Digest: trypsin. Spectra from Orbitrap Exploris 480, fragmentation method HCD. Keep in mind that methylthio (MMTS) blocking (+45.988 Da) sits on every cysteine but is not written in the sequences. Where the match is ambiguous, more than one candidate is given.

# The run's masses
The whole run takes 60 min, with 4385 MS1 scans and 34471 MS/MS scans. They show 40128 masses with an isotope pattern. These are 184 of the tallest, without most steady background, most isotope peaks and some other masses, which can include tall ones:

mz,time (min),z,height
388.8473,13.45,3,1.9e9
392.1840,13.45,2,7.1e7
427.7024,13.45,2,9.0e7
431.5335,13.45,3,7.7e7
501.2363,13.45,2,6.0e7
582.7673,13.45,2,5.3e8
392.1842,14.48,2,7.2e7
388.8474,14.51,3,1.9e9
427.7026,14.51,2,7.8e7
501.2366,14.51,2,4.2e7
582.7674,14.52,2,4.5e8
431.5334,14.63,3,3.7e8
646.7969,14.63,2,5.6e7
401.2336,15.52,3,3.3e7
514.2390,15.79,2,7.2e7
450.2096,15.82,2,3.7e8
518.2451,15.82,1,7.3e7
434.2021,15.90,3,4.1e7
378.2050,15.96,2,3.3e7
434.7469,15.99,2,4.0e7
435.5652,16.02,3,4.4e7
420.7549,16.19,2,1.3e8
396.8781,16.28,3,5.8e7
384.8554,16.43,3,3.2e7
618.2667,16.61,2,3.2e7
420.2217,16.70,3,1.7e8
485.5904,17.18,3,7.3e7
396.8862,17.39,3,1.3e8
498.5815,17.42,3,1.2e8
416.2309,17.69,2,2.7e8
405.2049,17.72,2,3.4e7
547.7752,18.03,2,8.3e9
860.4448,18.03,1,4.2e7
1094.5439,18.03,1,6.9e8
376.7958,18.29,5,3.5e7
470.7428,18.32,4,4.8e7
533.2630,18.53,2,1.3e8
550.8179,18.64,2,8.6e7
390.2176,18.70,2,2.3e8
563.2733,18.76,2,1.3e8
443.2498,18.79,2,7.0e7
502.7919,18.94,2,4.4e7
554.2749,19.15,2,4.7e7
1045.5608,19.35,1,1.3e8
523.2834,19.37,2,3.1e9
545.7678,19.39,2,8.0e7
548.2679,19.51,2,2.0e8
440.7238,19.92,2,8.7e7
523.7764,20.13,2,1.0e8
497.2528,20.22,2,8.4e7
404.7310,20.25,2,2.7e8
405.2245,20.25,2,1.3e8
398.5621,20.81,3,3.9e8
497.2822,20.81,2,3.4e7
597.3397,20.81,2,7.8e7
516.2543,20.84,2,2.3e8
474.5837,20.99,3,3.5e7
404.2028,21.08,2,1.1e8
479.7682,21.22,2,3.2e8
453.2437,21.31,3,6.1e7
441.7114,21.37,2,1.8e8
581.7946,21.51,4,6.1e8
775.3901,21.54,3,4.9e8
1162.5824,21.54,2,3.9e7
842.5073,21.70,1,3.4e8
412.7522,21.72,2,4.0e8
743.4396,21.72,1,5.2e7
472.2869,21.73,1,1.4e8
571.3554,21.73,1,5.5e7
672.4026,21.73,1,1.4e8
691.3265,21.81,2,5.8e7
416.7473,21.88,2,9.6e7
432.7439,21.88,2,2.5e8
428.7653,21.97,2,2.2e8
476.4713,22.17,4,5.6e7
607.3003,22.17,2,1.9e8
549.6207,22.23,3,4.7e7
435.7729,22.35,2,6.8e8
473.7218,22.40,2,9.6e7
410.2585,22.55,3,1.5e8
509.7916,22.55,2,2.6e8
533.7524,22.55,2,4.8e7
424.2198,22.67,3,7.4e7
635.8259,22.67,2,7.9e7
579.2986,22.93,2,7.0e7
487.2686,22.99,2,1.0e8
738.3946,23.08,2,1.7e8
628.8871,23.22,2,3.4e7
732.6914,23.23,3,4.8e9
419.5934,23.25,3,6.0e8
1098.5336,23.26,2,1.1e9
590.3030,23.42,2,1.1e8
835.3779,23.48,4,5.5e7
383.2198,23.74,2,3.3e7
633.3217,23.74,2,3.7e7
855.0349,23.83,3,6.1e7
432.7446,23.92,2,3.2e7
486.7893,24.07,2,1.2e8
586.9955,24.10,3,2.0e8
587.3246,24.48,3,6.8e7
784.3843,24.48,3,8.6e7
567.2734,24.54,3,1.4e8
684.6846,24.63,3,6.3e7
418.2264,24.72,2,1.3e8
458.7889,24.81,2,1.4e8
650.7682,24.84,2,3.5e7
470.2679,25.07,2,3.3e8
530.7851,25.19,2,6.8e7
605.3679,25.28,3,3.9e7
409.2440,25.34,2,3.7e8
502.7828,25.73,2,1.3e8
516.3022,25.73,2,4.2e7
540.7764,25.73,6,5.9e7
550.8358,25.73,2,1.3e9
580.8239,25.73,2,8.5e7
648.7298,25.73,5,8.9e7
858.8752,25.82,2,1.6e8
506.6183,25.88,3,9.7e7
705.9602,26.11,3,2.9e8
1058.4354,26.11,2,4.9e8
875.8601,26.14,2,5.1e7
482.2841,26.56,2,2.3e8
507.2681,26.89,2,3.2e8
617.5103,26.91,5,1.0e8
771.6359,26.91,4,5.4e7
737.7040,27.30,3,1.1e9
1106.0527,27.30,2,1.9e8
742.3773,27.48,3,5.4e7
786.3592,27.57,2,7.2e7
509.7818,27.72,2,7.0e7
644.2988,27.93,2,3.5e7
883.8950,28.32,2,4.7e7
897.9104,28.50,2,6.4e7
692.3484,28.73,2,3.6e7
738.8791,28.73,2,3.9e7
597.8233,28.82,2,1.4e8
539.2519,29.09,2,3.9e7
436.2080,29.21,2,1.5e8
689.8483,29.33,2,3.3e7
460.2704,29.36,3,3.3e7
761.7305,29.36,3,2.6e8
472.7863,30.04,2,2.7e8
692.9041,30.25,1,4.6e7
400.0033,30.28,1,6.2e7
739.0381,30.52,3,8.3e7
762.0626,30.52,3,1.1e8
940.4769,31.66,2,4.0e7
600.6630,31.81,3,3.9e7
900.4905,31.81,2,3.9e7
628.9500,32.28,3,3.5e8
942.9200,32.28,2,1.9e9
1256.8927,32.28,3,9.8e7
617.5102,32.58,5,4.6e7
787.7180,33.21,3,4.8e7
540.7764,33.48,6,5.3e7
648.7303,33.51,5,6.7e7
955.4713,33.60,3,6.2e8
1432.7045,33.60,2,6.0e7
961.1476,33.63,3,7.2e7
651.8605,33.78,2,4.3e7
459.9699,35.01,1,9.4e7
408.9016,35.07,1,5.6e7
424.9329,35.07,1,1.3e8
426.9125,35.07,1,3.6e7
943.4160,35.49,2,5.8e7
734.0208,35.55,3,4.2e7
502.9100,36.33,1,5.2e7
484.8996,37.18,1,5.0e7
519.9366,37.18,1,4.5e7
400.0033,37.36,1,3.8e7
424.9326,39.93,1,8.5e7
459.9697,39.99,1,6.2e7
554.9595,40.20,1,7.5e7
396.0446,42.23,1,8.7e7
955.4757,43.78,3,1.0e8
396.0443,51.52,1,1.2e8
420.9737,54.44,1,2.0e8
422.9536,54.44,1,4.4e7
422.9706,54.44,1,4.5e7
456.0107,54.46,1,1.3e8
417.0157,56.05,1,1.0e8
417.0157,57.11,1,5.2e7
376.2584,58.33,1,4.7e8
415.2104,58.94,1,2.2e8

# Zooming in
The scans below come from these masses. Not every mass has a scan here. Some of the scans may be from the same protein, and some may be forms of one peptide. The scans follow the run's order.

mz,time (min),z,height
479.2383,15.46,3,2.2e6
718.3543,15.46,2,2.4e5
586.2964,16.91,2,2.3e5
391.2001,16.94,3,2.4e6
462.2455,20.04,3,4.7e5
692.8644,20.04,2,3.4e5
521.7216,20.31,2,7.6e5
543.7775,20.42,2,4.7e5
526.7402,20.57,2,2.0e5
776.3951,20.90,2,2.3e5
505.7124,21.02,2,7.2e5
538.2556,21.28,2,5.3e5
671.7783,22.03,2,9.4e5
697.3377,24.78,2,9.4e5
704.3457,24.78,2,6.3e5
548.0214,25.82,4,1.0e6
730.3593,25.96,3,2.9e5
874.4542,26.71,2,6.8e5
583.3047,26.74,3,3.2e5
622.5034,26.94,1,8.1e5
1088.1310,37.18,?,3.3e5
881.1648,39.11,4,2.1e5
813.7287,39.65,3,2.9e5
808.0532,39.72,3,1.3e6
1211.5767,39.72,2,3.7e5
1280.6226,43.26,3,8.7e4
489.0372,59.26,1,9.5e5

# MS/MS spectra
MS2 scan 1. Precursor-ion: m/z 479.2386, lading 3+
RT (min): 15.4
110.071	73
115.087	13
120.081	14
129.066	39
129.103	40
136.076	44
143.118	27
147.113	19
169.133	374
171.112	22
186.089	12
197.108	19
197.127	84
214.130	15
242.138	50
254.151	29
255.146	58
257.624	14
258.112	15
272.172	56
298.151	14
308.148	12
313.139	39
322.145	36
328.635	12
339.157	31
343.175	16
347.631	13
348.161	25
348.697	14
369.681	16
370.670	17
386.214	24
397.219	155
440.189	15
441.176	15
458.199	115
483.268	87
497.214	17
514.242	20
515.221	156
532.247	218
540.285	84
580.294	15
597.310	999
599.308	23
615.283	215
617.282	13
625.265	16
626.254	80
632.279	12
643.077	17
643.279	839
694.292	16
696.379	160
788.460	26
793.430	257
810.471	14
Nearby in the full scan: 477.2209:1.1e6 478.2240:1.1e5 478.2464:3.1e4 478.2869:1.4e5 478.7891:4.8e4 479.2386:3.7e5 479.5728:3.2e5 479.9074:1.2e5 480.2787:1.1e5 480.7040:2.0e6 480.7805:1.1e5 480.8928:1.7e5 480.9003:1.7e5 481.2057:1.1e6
Assignments:
mz,ion
272.172,y2 +PR
386.214,y3 +N
483.268,y4 +P
242.138,y4++
540.285,y5 +G
597.310,y6 +G
696.379,y7 +V
348.697,y7++
793.430,y8 +P
397.219,y8++
214.130,b2 +RG
343.175,b3 +E
458.199,b4 +D
515.221,b5 +G
258.112,b5++
643.279,b6 +Q
322.145,b6++
370.670,b7++ +P
255.146,y2-NH3
440.189,b4-H2O
441.176,b4-NH3
497.214,b5-H2O
625.265,b6-H2O
626.254,b6-NH3
313.139,b6-H2O++
615.283,a6
169.133,internal PV-CO
186.089,internal GQ
197.127,internal PV
254.151,internal PVG
Potential peptides:
1) RGEDGQPVGGPNPR (confidence 0.99)

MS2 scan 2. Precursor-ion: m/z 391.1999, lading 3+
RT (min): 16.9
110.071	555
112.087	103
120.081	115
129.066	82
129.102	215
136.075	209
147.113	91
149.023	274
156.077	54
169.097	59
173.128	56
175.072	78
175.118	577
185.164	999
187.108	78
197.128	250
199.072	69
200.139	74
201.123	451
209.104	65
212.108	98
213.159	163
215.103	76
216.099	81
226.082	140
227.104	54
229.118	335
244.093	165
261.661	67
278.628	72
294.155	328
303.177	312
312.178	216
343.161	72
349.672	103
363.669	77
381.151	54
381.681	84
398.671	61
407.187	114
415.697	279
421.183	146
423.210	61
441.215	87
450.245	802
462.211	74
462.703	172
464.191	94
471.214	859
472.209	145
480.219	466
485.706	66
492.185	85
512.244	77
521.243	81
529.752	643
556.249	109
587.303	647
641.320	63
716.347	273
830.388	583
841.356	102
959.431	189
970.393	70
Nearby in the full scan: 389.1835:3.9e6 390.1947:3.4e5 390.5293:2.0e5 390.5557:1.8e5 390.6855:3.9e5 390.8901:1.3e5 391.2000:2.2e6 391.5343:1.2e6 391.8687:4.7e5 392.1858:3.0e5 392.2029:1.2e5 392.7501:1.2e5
Assignments:
mz,ion
175.118,y1 +R
303.177,y2 +Q
450.245,y3 +F
587.303,y4 +H
294.155,y4++
716.347,y5 +E
830.388,y6 +N
415.697,y6++
959.431,y7 +E
480.219,y7++
529.752,y8++ +V
213.159,b2 +IV
349.672,y5-H2O++
407.187,y6-NH3++
471.214,y7-H2O++
521.243,y8-NH3++
185.164,a2
201.123,internal VE-CO
216.099,internal EN-CO
226.082,internal EN-H2O
229.118,internal VE
244.093,internal EN
343.161,internal VEN
381.151,internal NEH
110.071,imm. H
112.087,imm. R-NH3
120.081,imm. F
Potential peptides:
1) IVENEHFQR (confidence 0.99)

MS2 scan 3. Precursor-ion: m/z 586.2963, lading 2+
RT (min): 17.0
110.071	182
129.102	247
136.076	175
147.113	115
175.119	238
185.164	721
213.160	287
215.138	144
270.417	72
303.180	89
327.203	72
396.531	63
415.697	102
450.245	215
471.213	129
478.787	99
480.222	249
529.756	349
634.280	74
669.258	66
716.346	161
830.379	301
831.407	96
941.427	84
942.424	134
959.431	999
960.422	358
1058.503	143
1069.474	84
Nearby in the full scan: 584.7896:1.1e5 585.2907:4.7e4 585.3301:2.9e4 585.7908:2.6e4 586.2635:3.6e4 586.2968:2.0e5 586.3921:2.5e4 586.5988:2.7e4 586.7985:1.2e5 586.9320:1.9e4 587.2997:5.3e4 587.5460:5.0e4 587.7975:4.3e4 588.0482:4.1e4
Same neutral mass as scan 2, in a different charge state and at about the same time. Shared peaks include that scan's y2, y3, y5, y6, y6++, y7, y7++ and y8++.
Assignments:
mz,ion
175.119,y1 +R
303.180,y2 +Q
450.245,y3 +F
716.346,y5 +EH
830.379,y6 +N
415.697,y6++
959.431,y7 +E
480.222,y7++
1058.503,y8 +V
529.756,y8++
213.160,b2 +IV
941.427,y7-H2O
942.424,y7-NH3
471.213,y7-H2O++
185.164,a2
110.071,imm. H
Potential peptides:
1) IVENEHFQR (confidence 0.99)

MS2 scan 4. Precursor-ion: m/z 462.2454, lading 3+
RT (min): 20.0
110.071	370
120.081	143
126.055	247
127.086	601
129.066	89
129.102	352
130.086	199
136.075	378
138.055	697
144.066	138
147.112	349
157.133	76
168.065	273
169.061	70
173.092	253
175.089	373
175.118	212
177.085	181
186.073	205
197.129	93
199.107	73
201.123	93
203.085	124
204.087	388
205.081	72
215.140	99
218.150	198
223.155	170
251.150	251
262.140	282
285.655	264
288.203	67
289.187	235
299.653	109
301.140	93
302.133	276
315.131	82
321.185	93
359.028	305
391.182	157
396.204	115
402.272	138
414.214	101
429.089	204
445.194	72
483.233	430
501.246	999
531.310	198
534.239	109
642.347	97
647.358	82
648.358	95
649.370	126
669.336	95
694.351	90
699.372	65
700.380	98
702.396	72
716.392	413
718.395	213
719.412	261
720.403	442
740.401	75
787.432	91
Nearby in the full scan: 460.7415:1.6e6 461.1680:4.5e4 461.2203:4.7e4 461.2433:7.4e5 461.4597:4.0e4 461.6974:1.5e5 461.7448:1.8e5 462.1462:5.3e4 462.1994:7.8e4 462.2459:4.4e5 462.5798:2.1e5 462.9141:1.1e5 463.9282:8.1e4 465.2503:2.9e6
Assignments:
mz,ion
147.112,y1 +K
218.150,y2 +A
289.187,y3 +A
402.272,y4 +I
531.310,y5 +E
716.392,y7 +GQ
787.432,y8 +A
251.150,b2 +HL
414.214,b3 +Y
501.246,b4 +S
299.653,b5++ +P
669.336,b6 +A
129.102,y1-H2O
130.086,y1-NH3
201.123,y2-NH3
642.347,y6-NH3
321.185,y6-H2O++
699.372,y7-NH3
396.204,b3-H2O
483.233,b4-H2O
223.155,a2
315.131,internal GQE
110.071,imm. H
136.075,imm. Y
Potential peptides:
1) HLYSPAGQEIAAK (confidence 0.99)

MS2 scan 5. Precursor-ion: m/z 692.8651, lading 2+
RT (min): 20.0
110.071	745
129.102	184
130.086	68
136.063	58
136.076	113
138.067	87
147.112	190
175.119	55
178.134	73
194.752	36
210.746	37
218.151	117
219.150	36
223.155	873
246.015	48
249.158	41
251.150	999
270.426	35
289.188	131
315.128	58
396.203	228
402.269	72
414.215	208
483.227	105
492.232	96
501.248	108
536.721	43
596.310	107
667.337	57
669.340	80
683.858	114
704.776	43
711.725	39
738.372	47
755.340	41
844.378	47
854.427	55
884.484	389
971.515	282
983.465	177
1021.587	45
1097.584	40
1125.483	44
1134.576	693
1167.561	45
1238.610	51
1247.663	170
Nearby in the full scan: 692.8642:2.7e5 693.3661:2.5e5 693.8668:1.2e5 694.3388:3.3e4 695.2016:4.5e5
The same neutral mass as scan 4, in a different charge state and at about the same time. Recurring here: that scan's b2, b3, b4, b6, y1, y2, y3 and y4.
Assignments:
mz,ion
147.112,y1 +K
218.151,y2 +A
289.188,y3 +A
402.269,y4 +I
884.484,y9
971.515,y10 +S
1134.576,y11 +Y
1247.663,y12 +L
251.150,b2 +HL
414.215,b3 +Y
501.248,b4 +S
669.340,b6 +PA
854.427,b8 +GQ
983.465,b9 +E
492.232,b9++
1167.561,b11 +IA
1238.610,b12 +A
129.102,y1-H2O
130.086,y1-NH3
396.203,b3-H2O
483.227,b4-H2O
223.155,a2
683.858,precursor-H2O++
315.128,internal GQE
110.071,imm. H
136.076,imm. Y
Potential peptides:
1) HLYSPAGQEIAAK (confidence 0.99)

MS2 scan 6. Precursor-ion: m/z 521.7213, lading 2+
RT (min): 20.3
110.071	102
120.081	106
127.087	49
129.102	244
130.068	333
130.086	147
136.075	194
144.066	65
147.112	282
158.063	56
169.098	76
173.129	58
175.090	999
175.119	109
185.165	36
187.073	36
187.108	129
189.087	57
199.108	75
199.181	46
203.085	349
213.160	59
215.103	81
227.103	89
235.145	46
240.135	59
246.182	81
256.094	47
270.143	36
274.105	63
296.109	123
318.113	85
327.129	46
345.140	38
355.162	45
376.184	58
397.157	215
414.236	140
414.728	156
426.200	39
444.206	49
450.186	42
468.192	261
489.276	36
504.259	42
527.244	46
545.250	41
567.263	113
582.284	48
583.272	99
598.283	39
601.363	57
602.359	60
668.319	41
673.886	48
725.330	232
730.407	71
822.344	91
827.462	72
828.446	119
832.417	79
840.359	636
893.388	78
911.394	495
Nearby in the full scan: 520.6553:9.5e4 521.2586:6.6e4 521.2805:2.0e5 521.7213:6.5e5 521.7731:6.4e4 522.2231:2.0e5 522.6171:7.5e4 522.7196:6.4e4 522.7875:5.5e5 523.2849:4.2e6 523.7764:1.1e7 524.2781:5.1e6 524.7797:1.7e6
Assignments:
mz,ion
147.112,y1 +K
296.109,y2 +C
397.157,y3 +T
468.192,y4 +A
567.263,y5 +V
725.330,y7 +GT
840.359,y8 +D
911.394,y9 +A
203.085,b2 +MA
318.113,b3 +D
129.102,y1-H2O
130.086,y1-NH3
450.186,y4-H2O
822.344,y8-H2O
893.388,y9-H2O
175.090,a2
187.073,internal AD
256.094,internal DGT-H2O
274.105,internal DGT
345.140,internal ADGT
Potential peptides:
1) MADGTVATCK (confidence 0.99)

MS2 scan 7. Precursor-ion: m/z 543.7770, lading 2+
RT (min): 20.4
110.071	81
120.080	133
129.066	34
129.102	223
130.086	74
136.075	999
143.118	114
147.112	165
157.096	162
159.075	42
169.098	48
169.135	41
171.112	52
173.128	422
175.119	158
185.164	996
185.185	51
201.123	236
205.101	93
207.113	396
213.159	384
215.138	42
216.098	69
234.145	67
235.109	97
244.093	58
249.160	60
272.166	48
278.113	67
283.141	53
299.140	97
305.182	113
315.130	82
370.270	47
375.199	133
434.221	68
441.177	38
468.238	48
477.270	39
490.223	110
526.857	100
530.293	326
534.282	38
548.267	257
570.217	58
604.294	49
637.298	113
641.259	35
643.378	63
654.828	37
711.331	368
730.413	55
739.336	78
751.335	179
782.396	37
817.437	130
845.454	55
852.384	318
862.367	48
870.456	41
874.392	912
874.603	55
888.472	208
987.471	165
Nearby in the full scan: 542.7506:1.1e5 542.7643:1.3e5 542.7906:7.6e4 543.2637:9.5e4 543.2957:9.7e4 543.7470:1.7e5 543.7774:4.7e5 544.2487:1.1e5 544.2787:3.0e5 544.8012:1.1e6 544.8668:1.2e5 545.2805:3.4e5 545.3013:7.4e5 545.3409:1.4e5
Assignments:
mz,ion
147.112,y1 +K
234.145,y2 +S
305.182,y3 +A
434.221,y4 +E
548.267,y5 +N
711.331,y6 +Y
874.392,y7 +Y
987.471,y8 +L
213.159,b2 +VL
129.102,y1-H2O
130.086,y1-NH3
185.164,a2
159.075,internal AS
216.098,internal NE-CO
244.093,internal NE
278.113,internal YN
315.130,internal NEA
441.177,internal YYN
570.217,internal YYNE
136.075,imm. Y
Potential peptides:
1) VLYYNEASK (confidence 0.99)

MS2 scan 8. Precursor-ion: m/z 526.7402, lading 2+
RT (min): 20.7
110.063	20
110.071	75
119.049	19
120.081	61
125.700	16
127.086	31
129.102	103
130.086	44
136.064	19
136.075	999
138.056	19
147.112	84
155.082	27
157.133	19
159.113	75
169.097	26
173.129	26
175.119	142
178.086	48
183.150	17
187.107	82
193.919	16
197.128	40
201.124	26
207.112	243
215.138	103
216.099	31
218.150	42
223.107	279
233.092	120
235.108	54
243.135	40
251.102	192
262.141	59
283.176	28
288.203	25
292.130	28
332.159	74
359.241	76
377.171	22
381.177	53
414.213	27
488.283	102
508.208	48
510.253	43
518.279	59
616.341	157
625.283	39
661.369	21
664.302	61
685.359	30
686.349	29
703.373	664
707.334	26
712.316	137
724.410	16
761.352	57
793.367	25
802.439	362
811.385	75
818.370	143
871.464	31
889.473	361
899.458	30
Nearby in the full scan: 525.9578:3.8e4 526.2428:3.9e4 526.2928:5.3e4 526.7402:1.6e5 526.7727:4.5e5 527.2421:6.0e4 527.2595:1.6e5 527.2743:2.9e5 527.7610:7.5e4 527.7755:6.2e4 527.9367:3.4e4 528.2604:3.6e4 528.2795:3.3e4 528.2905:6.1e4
Assignments:
mz,ion
147.112,y1 +K
262.141,y2 +D
377.171,y3 +D
508.208,y4 +M
664.302,y6 +GV
761.352,y7 +P
381.177,y7++
818.370,y8 +G
235.108,b2 +AY
292.130,b3 +G
129.102,y1-H2O
130.086,y1-NH3
207.112,a2
136.075,imm. Y
Potential peptides:
1) AYGPGVMDDK (confidence 0.99)

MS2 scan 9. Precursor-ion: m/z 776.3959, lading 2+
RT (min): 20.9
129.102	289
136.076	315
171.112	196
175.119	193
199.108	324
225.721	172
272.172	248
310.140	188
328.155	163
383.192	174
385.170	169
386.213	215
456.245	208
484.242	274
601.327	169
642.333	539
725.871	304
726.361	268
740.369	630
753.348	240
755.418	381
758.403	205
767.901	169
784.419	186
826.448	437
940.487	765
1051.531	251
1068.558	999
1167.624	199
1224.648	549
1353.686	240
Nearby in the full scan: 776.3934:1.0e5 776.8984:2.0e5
Assignments:
mz,ion
175.119,y1 +R
272.172,y2 +P
386.213,y3 +N
642.333,y5 +QQ
755.418,y6 +L
826.448,y7 +A
940.487,y8 +N
1068.558,y9 +Q
1167.624,y10 +V
1224.648,y11 +G
1353.686,y12 +E
725.871,y13++ +P
199.108,b2 +TP
328.155,b3 +E
385.170,b4 +G
484.242,b5 +V
1051.531,y9-NH3
310.140,b3-H2O
171.112,a2
456.245,a5
383.192,internal PEGV
Potential peptides:
1) TPEGVQNALQQNPR (confidence 0.99)

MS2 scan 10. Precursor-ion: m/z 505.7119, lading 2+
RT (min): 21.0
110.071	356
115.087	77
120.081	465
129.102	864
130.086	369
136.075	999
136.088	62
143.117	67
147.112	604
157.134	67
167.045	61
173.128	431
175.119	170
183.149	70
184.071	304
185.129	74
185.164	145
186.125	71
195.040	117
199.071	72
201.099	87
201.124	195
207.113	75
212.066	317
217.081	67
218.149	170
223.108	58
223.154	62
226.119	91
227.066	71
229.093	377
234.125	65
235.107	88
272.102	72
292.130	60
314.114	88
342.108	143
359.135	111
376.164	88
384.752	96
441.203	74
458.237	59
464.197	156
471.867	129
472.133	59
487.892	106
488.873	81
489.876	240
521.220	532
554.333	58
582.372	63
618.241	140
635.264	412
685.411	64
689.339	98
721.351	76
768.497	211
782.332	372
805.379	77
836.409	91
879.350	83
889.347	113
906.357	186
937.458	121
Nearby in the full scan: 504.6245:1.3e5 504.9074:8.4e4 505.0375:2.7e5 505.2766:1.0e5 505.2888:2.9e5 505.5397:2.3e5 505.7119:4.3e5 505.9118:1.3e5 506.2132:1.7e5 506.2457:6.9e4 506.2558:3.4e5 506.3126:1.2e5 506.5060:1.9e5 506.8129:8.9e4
Assignments:
mz,ion
147.112,y1 +K
218.149,y2 +A
464.197,y4 +PC
521.220,y5 +G
635.264,y6 +N
782.332,y7 +F
229.093,b2 +NN
376.164,b3 +F
129.102,y1-H2O
130.086,y1-NH3
201.124,y2-NH3
618.241,y6-NH3
879.350,y8-NH3
212.066,b2-NH3
359.135,b3-NH3
201.099,a2
120.081,imm. F
Potential peptides:
1) NNFNGPCAK (confidence 0.99)

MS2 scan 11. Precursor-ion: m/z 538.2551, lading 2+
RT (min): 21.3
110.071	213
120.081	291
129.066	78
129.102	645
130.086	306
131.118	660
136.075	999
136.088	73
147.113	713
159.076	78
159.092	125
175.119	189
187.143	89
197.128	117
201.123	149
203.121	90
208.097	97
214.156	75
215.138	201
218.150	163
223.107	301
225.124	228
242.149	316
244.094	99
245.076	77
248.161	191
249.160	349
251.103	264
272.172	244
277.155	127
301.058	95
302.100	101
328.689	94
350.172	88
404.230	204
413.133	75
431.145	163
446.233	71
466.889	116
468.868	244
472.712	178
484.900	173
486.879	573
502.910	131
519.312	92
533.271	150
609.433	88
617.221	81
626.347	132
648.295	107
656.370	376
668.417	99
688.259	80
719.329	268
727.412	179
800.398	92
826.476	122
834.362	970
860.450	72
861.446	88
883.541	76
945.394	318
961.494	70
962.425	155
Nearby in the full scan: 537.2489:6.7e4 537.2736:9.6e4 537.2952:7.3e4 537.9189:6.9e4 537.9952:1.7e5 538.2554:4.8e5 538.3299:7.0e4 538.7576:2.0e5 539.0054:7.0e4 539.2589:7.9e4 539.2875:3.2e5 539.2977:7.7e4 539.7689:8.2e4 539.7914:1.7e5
Assignments:
mz,ion
147.113,y1 +K
218.150,y2 +A
404.230,y3 +W
533.271,y4 +E
648.295,y5 +D
719.329,y6 +A
834.362,y7 +D
962.425,y8 +Q
242.149,b2 +LQ
129.102,y1-H2O
130.086,y1-NH3
201.123,y2-NH3
945.394,y8-NH3
472.712,y8-H2O++
225.124,b2-NH3
214.156,a2
302.100,internal DAD
159.092,imm. W
Potential peptides:
1) LQDADEWAK (confidence 0.99)

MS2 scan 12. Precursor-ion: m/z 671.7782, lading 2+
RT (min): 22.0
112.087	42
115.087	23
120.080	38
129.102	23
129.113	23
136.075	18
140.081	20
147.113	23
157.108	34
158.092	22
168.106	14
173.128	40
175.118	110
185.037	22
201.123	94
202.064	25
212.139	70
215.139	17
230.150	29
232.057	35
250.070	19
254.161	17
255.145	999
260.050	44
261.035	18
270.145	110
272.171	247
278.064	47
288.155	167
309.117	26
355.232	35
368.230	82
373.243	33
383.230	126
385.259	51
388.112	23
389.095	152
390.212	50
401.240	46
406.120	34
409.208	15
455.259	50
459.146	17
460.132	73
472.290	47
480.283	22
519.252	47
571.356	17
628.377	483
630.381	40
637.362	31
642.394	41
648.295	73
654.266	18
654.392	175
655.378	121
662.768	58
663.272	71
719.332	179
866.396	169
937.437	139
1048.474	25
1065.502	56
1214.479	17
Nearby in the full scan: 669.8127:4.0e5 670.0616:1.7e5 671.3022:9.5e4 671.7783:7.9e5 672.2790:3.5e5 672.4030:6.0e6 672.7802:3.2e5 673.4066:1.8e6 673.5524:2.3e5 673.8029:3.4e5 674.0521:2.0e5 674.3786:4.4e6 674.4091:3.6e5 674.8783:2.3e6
Assignments:
mz,ion
175.118,y1 +R
390.212,y4 +SGA
519.252,y5 +E
648.295,y6 +E
719.332,y7 +A
866.396,y8 +F
937.437,y9 +A
1065.502,y10 +Q
1214.479,y11 +C
278.064,b2 +QC
406.120,b3 +Q
157.108,y1-H2O
158.092,y1-NH3
1048.474,y10-NH3
260.050,b2-H2O
261.035,b2-NH3
388.112,b3-H2O
389.095,b3-NH3
459.146,b4-H2O
460.132,b4-NH3
250.070,a2
662.768,precursor-H2O++
663.272,precursor-NH3++
112.087,imm. R-NH3
120.080,imm. F
129.113,imm. R
Potential peptides:
1) QCQAFAEESGAR (confidence 0.99)

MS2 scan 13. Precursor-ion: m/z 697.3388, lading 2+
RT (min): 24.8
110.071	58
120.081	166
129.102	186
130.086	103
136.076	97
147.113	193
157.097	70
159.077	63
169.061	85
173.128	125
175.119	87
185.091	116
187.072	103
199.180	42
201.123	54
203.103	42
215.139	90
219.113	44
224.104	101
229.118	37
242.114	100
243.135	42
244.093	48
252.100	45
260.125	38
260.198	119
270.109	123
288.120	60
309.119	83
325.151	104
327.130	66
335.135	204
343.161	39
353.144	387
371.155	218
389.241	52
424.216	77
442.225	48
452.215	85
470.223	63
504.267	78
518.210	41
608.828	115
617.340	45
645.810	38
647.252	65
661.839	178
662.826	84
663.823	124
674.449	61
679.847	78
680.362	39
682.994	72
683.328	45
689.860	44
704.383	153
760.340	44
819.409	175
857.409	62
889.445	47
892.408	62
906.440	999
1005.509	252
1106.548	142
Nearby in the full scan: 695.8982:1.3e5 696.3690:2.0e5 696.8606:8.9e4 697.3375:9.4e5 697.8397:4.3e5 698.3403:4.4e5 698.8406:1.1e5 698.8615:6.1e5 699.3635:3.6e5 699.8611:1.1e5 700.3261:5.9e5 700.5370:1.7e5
Assignments:
mz,ion
147.113,y1 +K
260.198,y2 +L
389.241,y3 +E
504.267,y4 +D
704.383,y6 +SL
819.409,y7 +D
906.440,y8 +S
1005.509,y9 +V
1106.548,y10 +T
187.072,b2 +EG
288.120,b3 +T
129.102,y1-H2O
130.086,y1-NH3
169.061,b2-H2O
270.109,b3-H2O
371.155,b4-H2O
470.223,b5-H2O
159.077,a2
260.125,a3
173.128,internal TV-CO
185.091,internal TT-H2O
201.123,internal TV
203.103,internal TT
215.139,internal EL-CO
229.118,internal LD
243.135,internal EL
Potential peptides:
1) EGTTVSDSLDELK (confidence 0.99)

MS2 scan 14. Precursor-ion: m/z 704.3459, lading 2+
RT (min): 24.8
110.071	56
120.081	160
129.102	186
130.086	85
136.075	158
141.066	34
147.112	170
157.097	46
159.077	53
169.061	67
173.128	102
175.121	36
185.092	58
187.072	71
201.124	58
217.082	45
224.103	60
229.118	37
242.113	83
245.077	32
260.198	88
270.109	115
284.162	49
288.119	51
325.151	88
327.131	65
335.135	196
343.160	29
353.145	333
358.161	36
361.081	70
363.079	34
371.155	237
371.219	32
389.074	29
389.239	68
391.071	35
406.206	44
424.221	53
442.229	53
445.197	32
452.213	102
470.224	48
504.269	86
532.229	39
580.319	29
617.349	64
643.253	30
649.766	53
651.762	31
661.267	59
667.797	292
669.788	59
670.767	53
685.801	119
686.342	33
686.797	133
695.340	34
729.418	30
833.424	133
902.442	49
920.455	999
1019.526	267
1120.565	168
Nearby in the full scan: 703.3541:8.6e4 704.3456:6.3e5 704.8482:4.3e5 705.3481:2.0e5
Assignments: none
Potential peptides: no reliable match

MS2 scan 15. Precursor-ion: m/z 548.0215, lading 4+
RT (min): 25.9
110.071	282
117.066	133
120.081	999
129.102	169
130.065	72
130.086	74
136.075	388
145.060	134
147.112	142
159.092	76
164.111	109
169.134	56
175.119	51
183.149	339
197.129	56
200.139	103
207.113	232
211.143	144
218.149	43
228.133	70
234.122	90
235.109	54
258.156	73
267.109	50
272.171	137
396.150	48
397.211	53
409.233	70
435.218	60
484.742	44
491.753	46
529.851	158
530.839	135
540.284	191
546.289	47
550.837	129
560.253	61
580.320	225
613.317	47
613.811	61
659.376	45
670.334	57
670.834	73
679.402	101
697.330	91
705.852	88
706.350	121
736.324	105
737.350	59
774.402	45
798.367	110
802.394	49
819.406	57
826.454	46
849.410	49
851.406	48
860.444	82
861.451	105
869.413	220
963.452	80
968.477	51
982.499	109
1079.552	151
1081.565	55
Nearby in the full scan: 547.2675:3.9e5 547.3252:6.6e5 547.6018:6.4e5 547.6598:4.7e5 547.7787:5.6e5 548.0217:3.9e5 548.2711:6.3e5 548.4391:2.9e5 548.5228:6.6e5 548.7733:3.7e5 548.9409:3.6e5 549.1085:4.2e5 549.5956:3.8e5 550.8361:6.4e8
Assignments:
mz,ion
147.112,y1 +K
397.211,y3 +SY
697.330,y5 +HY
869.413,y7 +AT
982.499,y8 +L
491.753,y8++
1079.552,y9 +P
540.284,y9++
613.811,y10++ +F
670.834,y11++ +N
145.060,b2 +GS
736.324,b7
849.410,b8 +I
963.452,b9 +N
129.102,y1-H2O
130.086,y1-NH3
851.406,y7-H2O
117.066,a2
169.134,internal PV-CO
183.149,internal PL-CO
197.129,internal PV
200.139,internal IN-CO
211.143,internal PL
228.133,internal IN
267.109,internal EH
396.150,internal EEH
110.071,imm. H
120.081,imm. F
136.075,imm. Y
Potential peptides:
1) GSEEHPVINFPLATHYSYK (confidence 0.99)

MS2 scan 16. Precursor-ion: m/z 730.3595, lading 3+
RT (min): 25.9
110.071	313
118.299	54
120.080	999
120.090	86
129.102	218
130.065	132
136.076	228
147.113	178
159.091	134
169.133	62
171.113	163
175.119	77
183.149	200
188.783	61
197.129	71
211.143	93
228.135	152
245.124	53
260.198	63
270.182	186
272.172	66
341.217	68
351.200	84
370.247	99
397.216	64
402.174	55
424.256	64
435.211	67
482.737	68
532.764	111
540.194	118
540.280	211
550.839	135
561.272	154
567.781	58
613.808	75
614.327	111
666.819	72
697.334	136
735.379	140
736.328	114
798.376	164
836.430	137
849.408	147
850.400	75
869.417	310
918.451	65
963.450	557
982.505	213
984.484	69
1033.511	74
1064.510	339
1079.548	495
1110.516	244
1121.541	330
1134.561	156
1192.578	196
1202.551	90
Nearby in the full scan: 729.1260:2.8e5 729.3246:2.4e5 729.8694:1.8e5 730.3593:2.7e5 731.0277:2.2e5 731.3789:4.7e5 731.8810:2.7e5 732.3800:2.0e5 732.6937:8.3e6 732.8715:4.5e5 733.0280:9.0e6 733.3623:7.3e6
The same neutral mass as scan 15, in a different charge state and at about the same time. Recurring here: scan 15's y1, y3, y5, y7, y8, y9, y9++ and y10++.
Assignments:
mz,ion
147.113,y1 +K
397.216,y3 +SY
697.334,y5 +HY
798.376,y6 +T
869.417,y7 +A
435.211,y7++
982.505,y8 +L
1079.548,y9 +P
540.280,y9++
613.808,y10++ +F
540.194,b5
736.328,b7 +PV
849.408,b8 +I
963.450,b9 +N
1110.516,b10 +F
129.102,y1-H2O
169.133,internal PV-CO
183.149,internal PL-CO
197.129,internal PV
211.143,internal PL
228.135,internal IN
402.174,internal THY
424.256,internal PVIN
110.071,imm. H
120.080,imm. F
136.076,imm. Y
Potential peptides:
1) GSEEHPVINFPLATHYSYK (confidence 0.99)

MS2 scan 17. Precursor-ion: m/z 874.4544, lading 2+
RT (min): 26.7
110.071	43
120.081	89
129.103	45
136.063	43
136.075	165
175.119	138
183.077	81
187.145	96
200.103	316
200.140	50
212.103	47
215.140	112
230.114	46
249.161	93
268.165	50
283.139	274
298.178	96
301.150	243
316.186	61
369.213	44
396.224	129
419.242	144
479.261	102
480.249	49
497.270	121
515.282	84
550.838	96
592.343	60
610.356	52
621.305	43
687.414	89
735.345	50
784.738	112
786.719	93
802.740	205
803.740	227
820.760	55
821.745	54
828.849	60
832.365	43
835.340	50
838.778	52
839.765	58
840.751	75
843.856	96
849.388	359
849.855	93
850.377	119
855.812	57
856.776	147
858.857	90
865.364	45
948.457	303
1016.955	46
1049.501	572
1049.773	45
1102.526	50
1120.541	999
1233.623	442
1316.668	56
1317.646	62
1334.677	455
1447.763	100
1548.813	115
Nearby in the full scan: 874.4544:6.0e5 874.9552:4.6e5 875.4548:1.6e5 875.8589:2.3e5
Assignments:
mz,ion
175.119,y1 +R
419.242,y3 +MI
621.305,y5 +SD
735.345,y6 +N
849.388,y7 +N
948.457,y8 +V
1049.501,y9 +T
1120.541,y10 +A
1233.623,y11 +I
1334.677,y12 +T
1447.763,y13 +L
1548.813,y14 +T
200.103,b2 +AQ
301.150,b3 +T
515.282,b5 +LT
832.365,y7-NH3
1102.526,y10-H2O
1316.668,y12-H2O
1317.646,y12-NH3
183.077,b2-NH3
283.139,b3-H2O
396.224,b4-H2O
497.270,b5-H2O
610.356,b6-H2O
187.145,internal TL-CO
212.103,internal QT-H2O
215.140,internal TL
230.114,internal QT
298.178,internal TLT-H2O
316.186,internal TLT
Potential peptides:
1) AQTLTIATVNNSDMIR (confidence 0.99)

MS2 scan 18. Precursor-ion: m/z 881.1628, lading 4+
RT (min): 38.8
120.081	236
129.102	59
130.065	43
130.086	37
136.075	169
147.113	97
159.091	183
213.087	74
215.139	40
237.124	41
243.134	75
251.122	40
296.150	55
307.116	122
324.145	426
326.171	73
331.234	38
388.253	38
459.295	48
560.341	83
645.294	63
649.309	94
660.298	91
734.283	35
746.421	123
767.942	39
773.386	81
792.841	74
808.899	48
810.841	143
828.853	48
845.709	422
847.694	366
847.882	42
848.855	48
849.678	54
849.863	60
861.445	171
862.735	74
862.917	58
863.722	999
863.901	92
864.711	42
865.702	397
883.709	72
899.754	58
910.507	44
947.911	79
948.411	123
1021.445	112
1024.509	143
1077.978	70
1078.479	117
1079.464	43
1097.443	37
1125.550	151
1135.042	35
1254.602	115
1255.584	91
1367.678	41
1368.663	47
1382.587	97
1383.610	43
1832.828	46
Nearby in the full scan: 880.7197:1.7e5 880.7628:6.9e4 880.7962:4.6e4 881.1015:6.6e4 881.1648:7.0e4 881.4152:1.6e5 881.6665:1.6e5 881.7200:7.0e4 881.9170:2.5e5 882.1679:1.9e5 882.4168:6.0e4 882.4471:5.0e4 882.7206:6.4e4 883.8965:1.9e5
Assignments:
mz,ion
147.113,y1 +K
331.234,y3 +AI
388.253,y4 +G
459.295,y5 +A
560.341,y6 +T
746.421,y7 +W
861.445,y8 +D
1024.509,y9 +Y
1125.550,y10 +T
1254.602,y11 +E
1367.678,y12 +L
324.145,b2 +WH
649.309,b5 +PDI
1097.443,b9
1382.587,b11 +WV
947.911,b16++
1021.445,b17++ +F
1077.978,b18++ +I
129.102,y1-H2O
130.086,y1-NH3
296.150,a2
326.171,internal PDI
734.283,internal PMACWV
120.081,imm. F
136.075,imm. Y
159.091,imm. W
948.411,b16++ isotope
1078.479,b18++ isotope
Potential peptides:
1) WHPDIPMACWVKPGDDFILETYDWTAGAIK (confidence 0.99)

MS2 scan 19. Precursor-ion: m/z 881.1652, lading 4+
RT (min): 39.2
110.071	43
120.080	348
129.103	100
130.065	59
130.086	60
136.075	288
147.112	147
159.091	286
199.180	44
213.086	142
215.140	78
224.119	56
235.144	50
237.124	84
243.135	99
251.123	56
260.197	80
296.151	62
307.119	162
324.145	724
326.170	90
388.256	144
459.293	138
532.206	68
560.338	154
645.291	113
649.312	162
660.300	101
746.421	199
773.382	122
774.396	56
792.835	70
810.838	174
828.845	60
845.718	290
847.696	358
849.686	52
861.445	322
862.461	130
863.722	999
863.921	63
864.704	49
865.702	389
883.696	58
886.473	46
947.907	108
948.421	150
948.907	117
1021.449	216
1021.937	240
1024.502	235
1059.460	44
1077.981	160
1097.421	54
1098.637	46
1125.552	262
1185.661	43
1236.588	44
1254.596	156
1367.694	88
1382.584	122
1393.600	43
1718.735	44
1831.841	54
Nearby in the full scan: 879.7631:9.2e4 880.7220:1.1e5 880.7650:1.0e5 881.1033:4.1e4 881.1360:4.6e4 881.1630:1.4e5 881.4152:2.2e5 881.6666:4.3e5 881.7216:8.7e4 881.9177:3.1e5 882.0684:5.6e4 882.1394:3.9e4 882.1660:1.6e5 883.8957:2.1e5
Same precursor as scan 18 and at about the same time. The peaks in common include that scan's y5, y6, y7, y8, y9, y10, y11 and y12.
Assignments:
mz,ion
147.112,y1 +K
260.197,y2 +I
388.256,y4 +GA
459.293,y5 +A
560.338,y6 +T
746.421,y7 +W
861.445,y8 +D
1024.502,y9 +Y
1125.552,y10 +T
1254.596,y11 +E
1367.694,y12 +L
324.145,b2 +WH
649.312,b5 +PDI
1097.421,b9
1382.584,b11 +WV
947.907,b16++
1021.449,b17++ +F
1077.981,b18++ +I
129.103,y1-H2O
130.086,y1-NH3
1236.588,y11-H2O
296.151,a2
213.086,internal PD
215.140,internal LE-CO
243.135,internal LE
326.170,internal PDI
532.206,internal PGDDF
645.291,internal PGDDFI
110.071,imm. H
120.080,imm. F
136.075,imm. Y
159.091,imm. W
Potential peptides:
1) WHPDIPMACWVKPGDDFILETYDWTAGAIK (confidence 0.99)

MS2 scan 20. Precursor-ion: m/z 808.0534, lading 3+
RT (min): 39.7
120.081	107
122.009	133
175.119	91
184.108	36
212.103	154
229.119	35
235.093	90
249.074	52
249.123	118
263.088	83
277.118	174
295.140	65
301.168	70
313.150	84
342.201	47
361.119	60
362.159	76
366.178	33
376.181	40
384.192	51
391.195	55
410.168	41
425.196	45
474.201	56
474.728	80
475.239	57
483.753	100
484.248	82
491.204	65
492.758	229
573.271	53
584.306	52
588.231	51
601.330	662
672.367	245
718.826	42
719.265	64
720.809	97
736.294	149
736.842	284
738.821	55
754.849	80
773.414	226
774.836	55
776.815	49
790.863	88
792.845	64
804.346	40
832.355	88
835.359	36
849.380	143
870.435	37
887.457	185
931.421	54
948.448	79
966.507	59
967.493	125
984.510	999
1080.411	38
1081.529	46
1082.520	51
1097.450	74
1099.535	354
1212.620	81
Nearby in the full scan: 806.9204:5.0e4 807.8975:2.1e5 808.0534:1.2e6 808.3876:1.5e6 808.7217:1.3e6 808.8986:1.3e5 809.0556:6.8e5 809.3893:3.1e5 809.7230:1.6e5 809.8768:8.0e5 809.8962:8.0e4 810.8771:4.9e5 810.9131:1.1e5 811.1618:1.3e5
Assignments:
mz,ion
175.119,y1 +R
391.195,y3 +SE
601.330,y5 +PL
301.168,y5++
672.367,y6 +A
773.414,y7 +T
887.457,y8 +N
984.510,y9 +P
492.758,y9++
1099.535,y10 +D
1212.620,y11 +I
277.118,b2 +FE
736.294,b6
849.380,b7 +I
948.448,b8 +V
1097.450,b9 +C
584.306,y5-NH3
870.435,y8-NH3
966.507,y9-H2O
483.753,y9-H2O++
484.248,y9-NH3++
1081.529,y10-H2O
1082.520,y10-NH3
588.231,b5-NH3
719.265,b6-NH3
832.355,b7-NH3
931.421,b8-NH3
1080.411,b9-NH3
249.123,a2
184.108,internal PN-CO
212.103,internal PN
229.119,internal EV
235.093,internal CL-CO
249.074,internal VC
263.088,internal CL
295.140,internal PNT-H2O
313.150,internal PNT
342.201,internal LID
361.119,internal DNM
362.159,internal IVC
474.201,internal DNMI
475.239,internal IVCL
120.081,imm. F
Potential peptides:
1) FEVDNMIVCLIDPNTAPLSER (confidence 0.99)

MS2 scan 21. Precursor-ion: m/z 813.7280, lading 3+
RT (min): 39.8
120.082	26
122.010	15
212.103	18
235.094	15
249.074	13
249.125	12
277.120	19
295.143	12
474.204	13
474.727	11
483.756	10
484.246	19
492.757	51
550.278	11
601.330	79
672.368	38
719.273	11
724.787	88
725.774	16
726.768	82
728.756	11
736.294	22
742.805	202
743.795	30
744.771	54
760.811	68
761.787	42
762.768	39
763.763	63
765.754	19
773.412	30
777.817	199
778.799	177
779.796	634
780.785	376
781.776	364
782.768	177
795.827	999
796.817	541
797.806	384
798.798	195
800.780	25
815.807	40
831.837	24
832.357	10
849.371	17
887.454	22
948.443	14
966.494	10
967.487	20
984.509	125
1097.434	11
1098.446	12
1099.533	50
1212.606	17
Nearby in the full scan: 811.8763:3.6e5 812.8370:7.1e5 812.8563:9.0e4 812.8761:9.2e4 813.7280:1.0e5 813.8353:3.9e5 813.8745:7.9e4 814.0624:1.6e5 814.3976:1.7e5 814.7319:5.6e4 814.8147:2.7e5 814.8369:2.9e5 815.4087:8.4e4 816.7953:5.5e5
Assignments:
mz,ion
601.330,y5
672.368,y6 +A
773.412,y7 +T
887.454,y8 +N
984.509,y9 +P
492.757,y9++
1099.533,y10 +D
550.278,y10++
1212.606,y11 +I
277.120,b2 +FE
966.494,y9-H2O
967.487,y9-NH3
483.756,y9-H2O++
484.246,y9-NH3++
249.125,a2
120.082,imm. F
Potential peptides:
1) FEVDNM(ox)IVCLIDPNTAPLSER at M+1 (confidence 0.85)

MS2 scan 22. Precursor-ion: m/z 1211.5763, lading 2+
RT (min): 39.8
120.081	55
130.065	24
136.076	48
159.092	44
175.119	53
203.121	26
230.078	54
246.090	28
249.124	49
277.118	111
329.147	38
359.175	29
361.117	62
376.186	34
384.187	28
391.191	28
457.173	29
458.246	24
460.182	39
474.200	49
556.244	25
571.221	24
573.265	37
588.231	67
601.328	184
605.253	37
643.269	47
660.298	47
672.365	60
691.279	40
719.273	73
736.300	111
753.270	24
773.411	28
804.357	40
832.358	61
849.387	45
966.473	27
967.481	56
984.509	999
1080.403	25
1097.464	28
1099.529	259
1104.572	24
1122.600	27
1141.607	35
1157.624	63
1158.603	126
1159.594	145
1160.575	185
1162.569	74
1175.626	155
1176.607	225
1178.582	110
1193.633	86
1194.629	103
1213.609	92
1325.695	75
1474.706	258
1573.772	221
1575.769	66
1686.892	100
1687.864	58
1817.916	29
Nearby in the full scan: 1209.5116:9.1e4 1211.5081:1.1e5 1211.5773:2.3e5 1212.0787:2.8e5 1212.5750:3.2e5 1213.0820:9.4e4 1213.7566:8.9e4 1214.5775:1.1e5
The same neutral mass as scan 20, in a different charge state and at about the same time. Shared peaks include scan 20's b9, y1, y3, y5, y6, y7, y9 and y10.
Assignments:
mz,ion
175.119,y1 +R
391.191,y3 +SE
601.328,y5 +PL
672.365,y6 +A
773.411,y7 +T
984.509,y9 +PN
1099.529,y10 +D
1325.695,y12 +LI
1474.706,y13 +C
1573.772,y14 +V
1817.916,y16 +MI
966.473,y17++ +N
277.118,b2 +FE
376.186,b3 +V
605.253,b5 +DN
736.300,b6 +M
849.387,b7 +I
1097.464,b9 +VC
967.481,y9-NH3
1194.629,y11-H2O
588.231,b5-NH3
719.273,b6-NH3
832.358,b7-NH3
1080.403,b9-NH3
249.124,a2
230.078,internal DN
246.090,internal NM
329.147,internal VDN
359.175,internal NMI
361.117,internal DNM
384.187,internal PNTA
458.246,internal NMIV
460.182,internal VDNM
474.200,internal DNMI
120.081,imm. F
Potential peptides:
1) FEVDNMIVCLIDPNTAPLSER (confidence 0.99)

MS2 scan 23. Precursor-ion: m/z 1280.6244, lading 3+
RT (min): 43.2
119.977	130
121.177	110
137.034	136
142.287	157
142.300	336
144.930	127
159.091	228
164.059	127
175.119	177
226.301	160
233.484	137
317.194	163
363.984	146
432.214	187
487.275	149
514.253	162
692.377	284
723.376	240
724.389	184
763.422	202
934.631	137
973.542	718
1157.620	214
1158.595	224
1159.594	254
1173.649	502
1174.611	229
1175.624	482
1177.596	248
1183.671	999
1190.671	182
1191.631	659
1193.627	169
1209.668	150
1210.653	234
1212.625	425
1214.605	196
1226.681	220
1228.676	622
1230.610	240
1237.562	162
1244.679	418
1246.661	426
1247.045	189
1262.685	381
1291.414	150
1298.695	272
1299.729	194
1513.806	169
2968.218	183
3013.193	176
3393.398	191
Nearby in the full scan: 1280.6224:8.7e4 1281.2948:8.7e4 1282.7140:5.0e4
Assignments:
mz,ion
175.119,y1 +R
317.194,y3 +AA
432.214,y4 +D
692.377,y6 +LF
763.422,y7 +A
973.542,y9 +PL
487.275,y9++
1183.671,y11 +PL
1298.695,y12 +D
1513.806,y14 +NT
514.253,internal PSTDL
159.091,imm. W
Potential peptides:
1) VFPSTDLSAATDGIADGLYDWENTDPLPLALFDAAR at M+2 (confidence 0.90)

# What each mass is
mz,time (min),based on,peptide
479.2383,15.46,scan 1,RGEDGQPVGGPNPR
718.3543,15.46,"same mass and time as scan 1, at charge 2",RGEDGQPVGGPNPR
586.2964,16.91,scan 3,IVENEHFQR
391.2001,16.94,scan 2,IVENEHFQR
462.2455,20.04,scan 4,HLYSPAGQEIAAK
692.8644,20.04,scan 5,HLYSPAGQEIAAK
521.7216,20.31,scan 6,MADGTVATCK
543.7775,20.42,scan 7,VLYYNEASK
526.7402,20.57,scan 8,AYGPGVMDDK
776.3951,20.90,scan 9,TPEGVQNALQQNPR
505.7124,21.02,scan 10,NNFNGPCAK
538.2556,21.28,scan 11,LQDADEWAK
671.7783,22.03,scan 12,QCQAFAEESGAR
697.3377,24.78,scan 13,EGTTVSDSLDELK
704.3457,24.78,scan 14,not assigned
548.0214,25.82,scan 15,GSEEHPVINFPLATHYSYK
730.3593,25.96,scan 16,GSEEHPVINFPLATHYSYK
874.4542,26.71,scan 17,AQTLTIATVNNSDMIR
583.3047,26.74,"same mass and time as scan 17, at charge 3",AQTLTIATVNNSDMIR
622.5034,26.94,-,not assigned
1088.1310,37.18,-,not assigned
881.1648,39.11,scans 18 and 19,WHPDIPMACWVKPGDDFILETYDWTAGAIK
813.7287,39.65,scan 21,FEVDNM(ox)IVCLIDPNTAPLSER at M+1
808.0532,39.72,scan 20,FEVDNMIVCLIDPNTAPLSER
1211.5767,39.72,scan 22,FEVDNMIVCLIDPNTAPLSER
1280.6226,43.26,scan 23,VFPSTDLSAATDGIADGLYDWENTDPLPLALFDAAR at M+2
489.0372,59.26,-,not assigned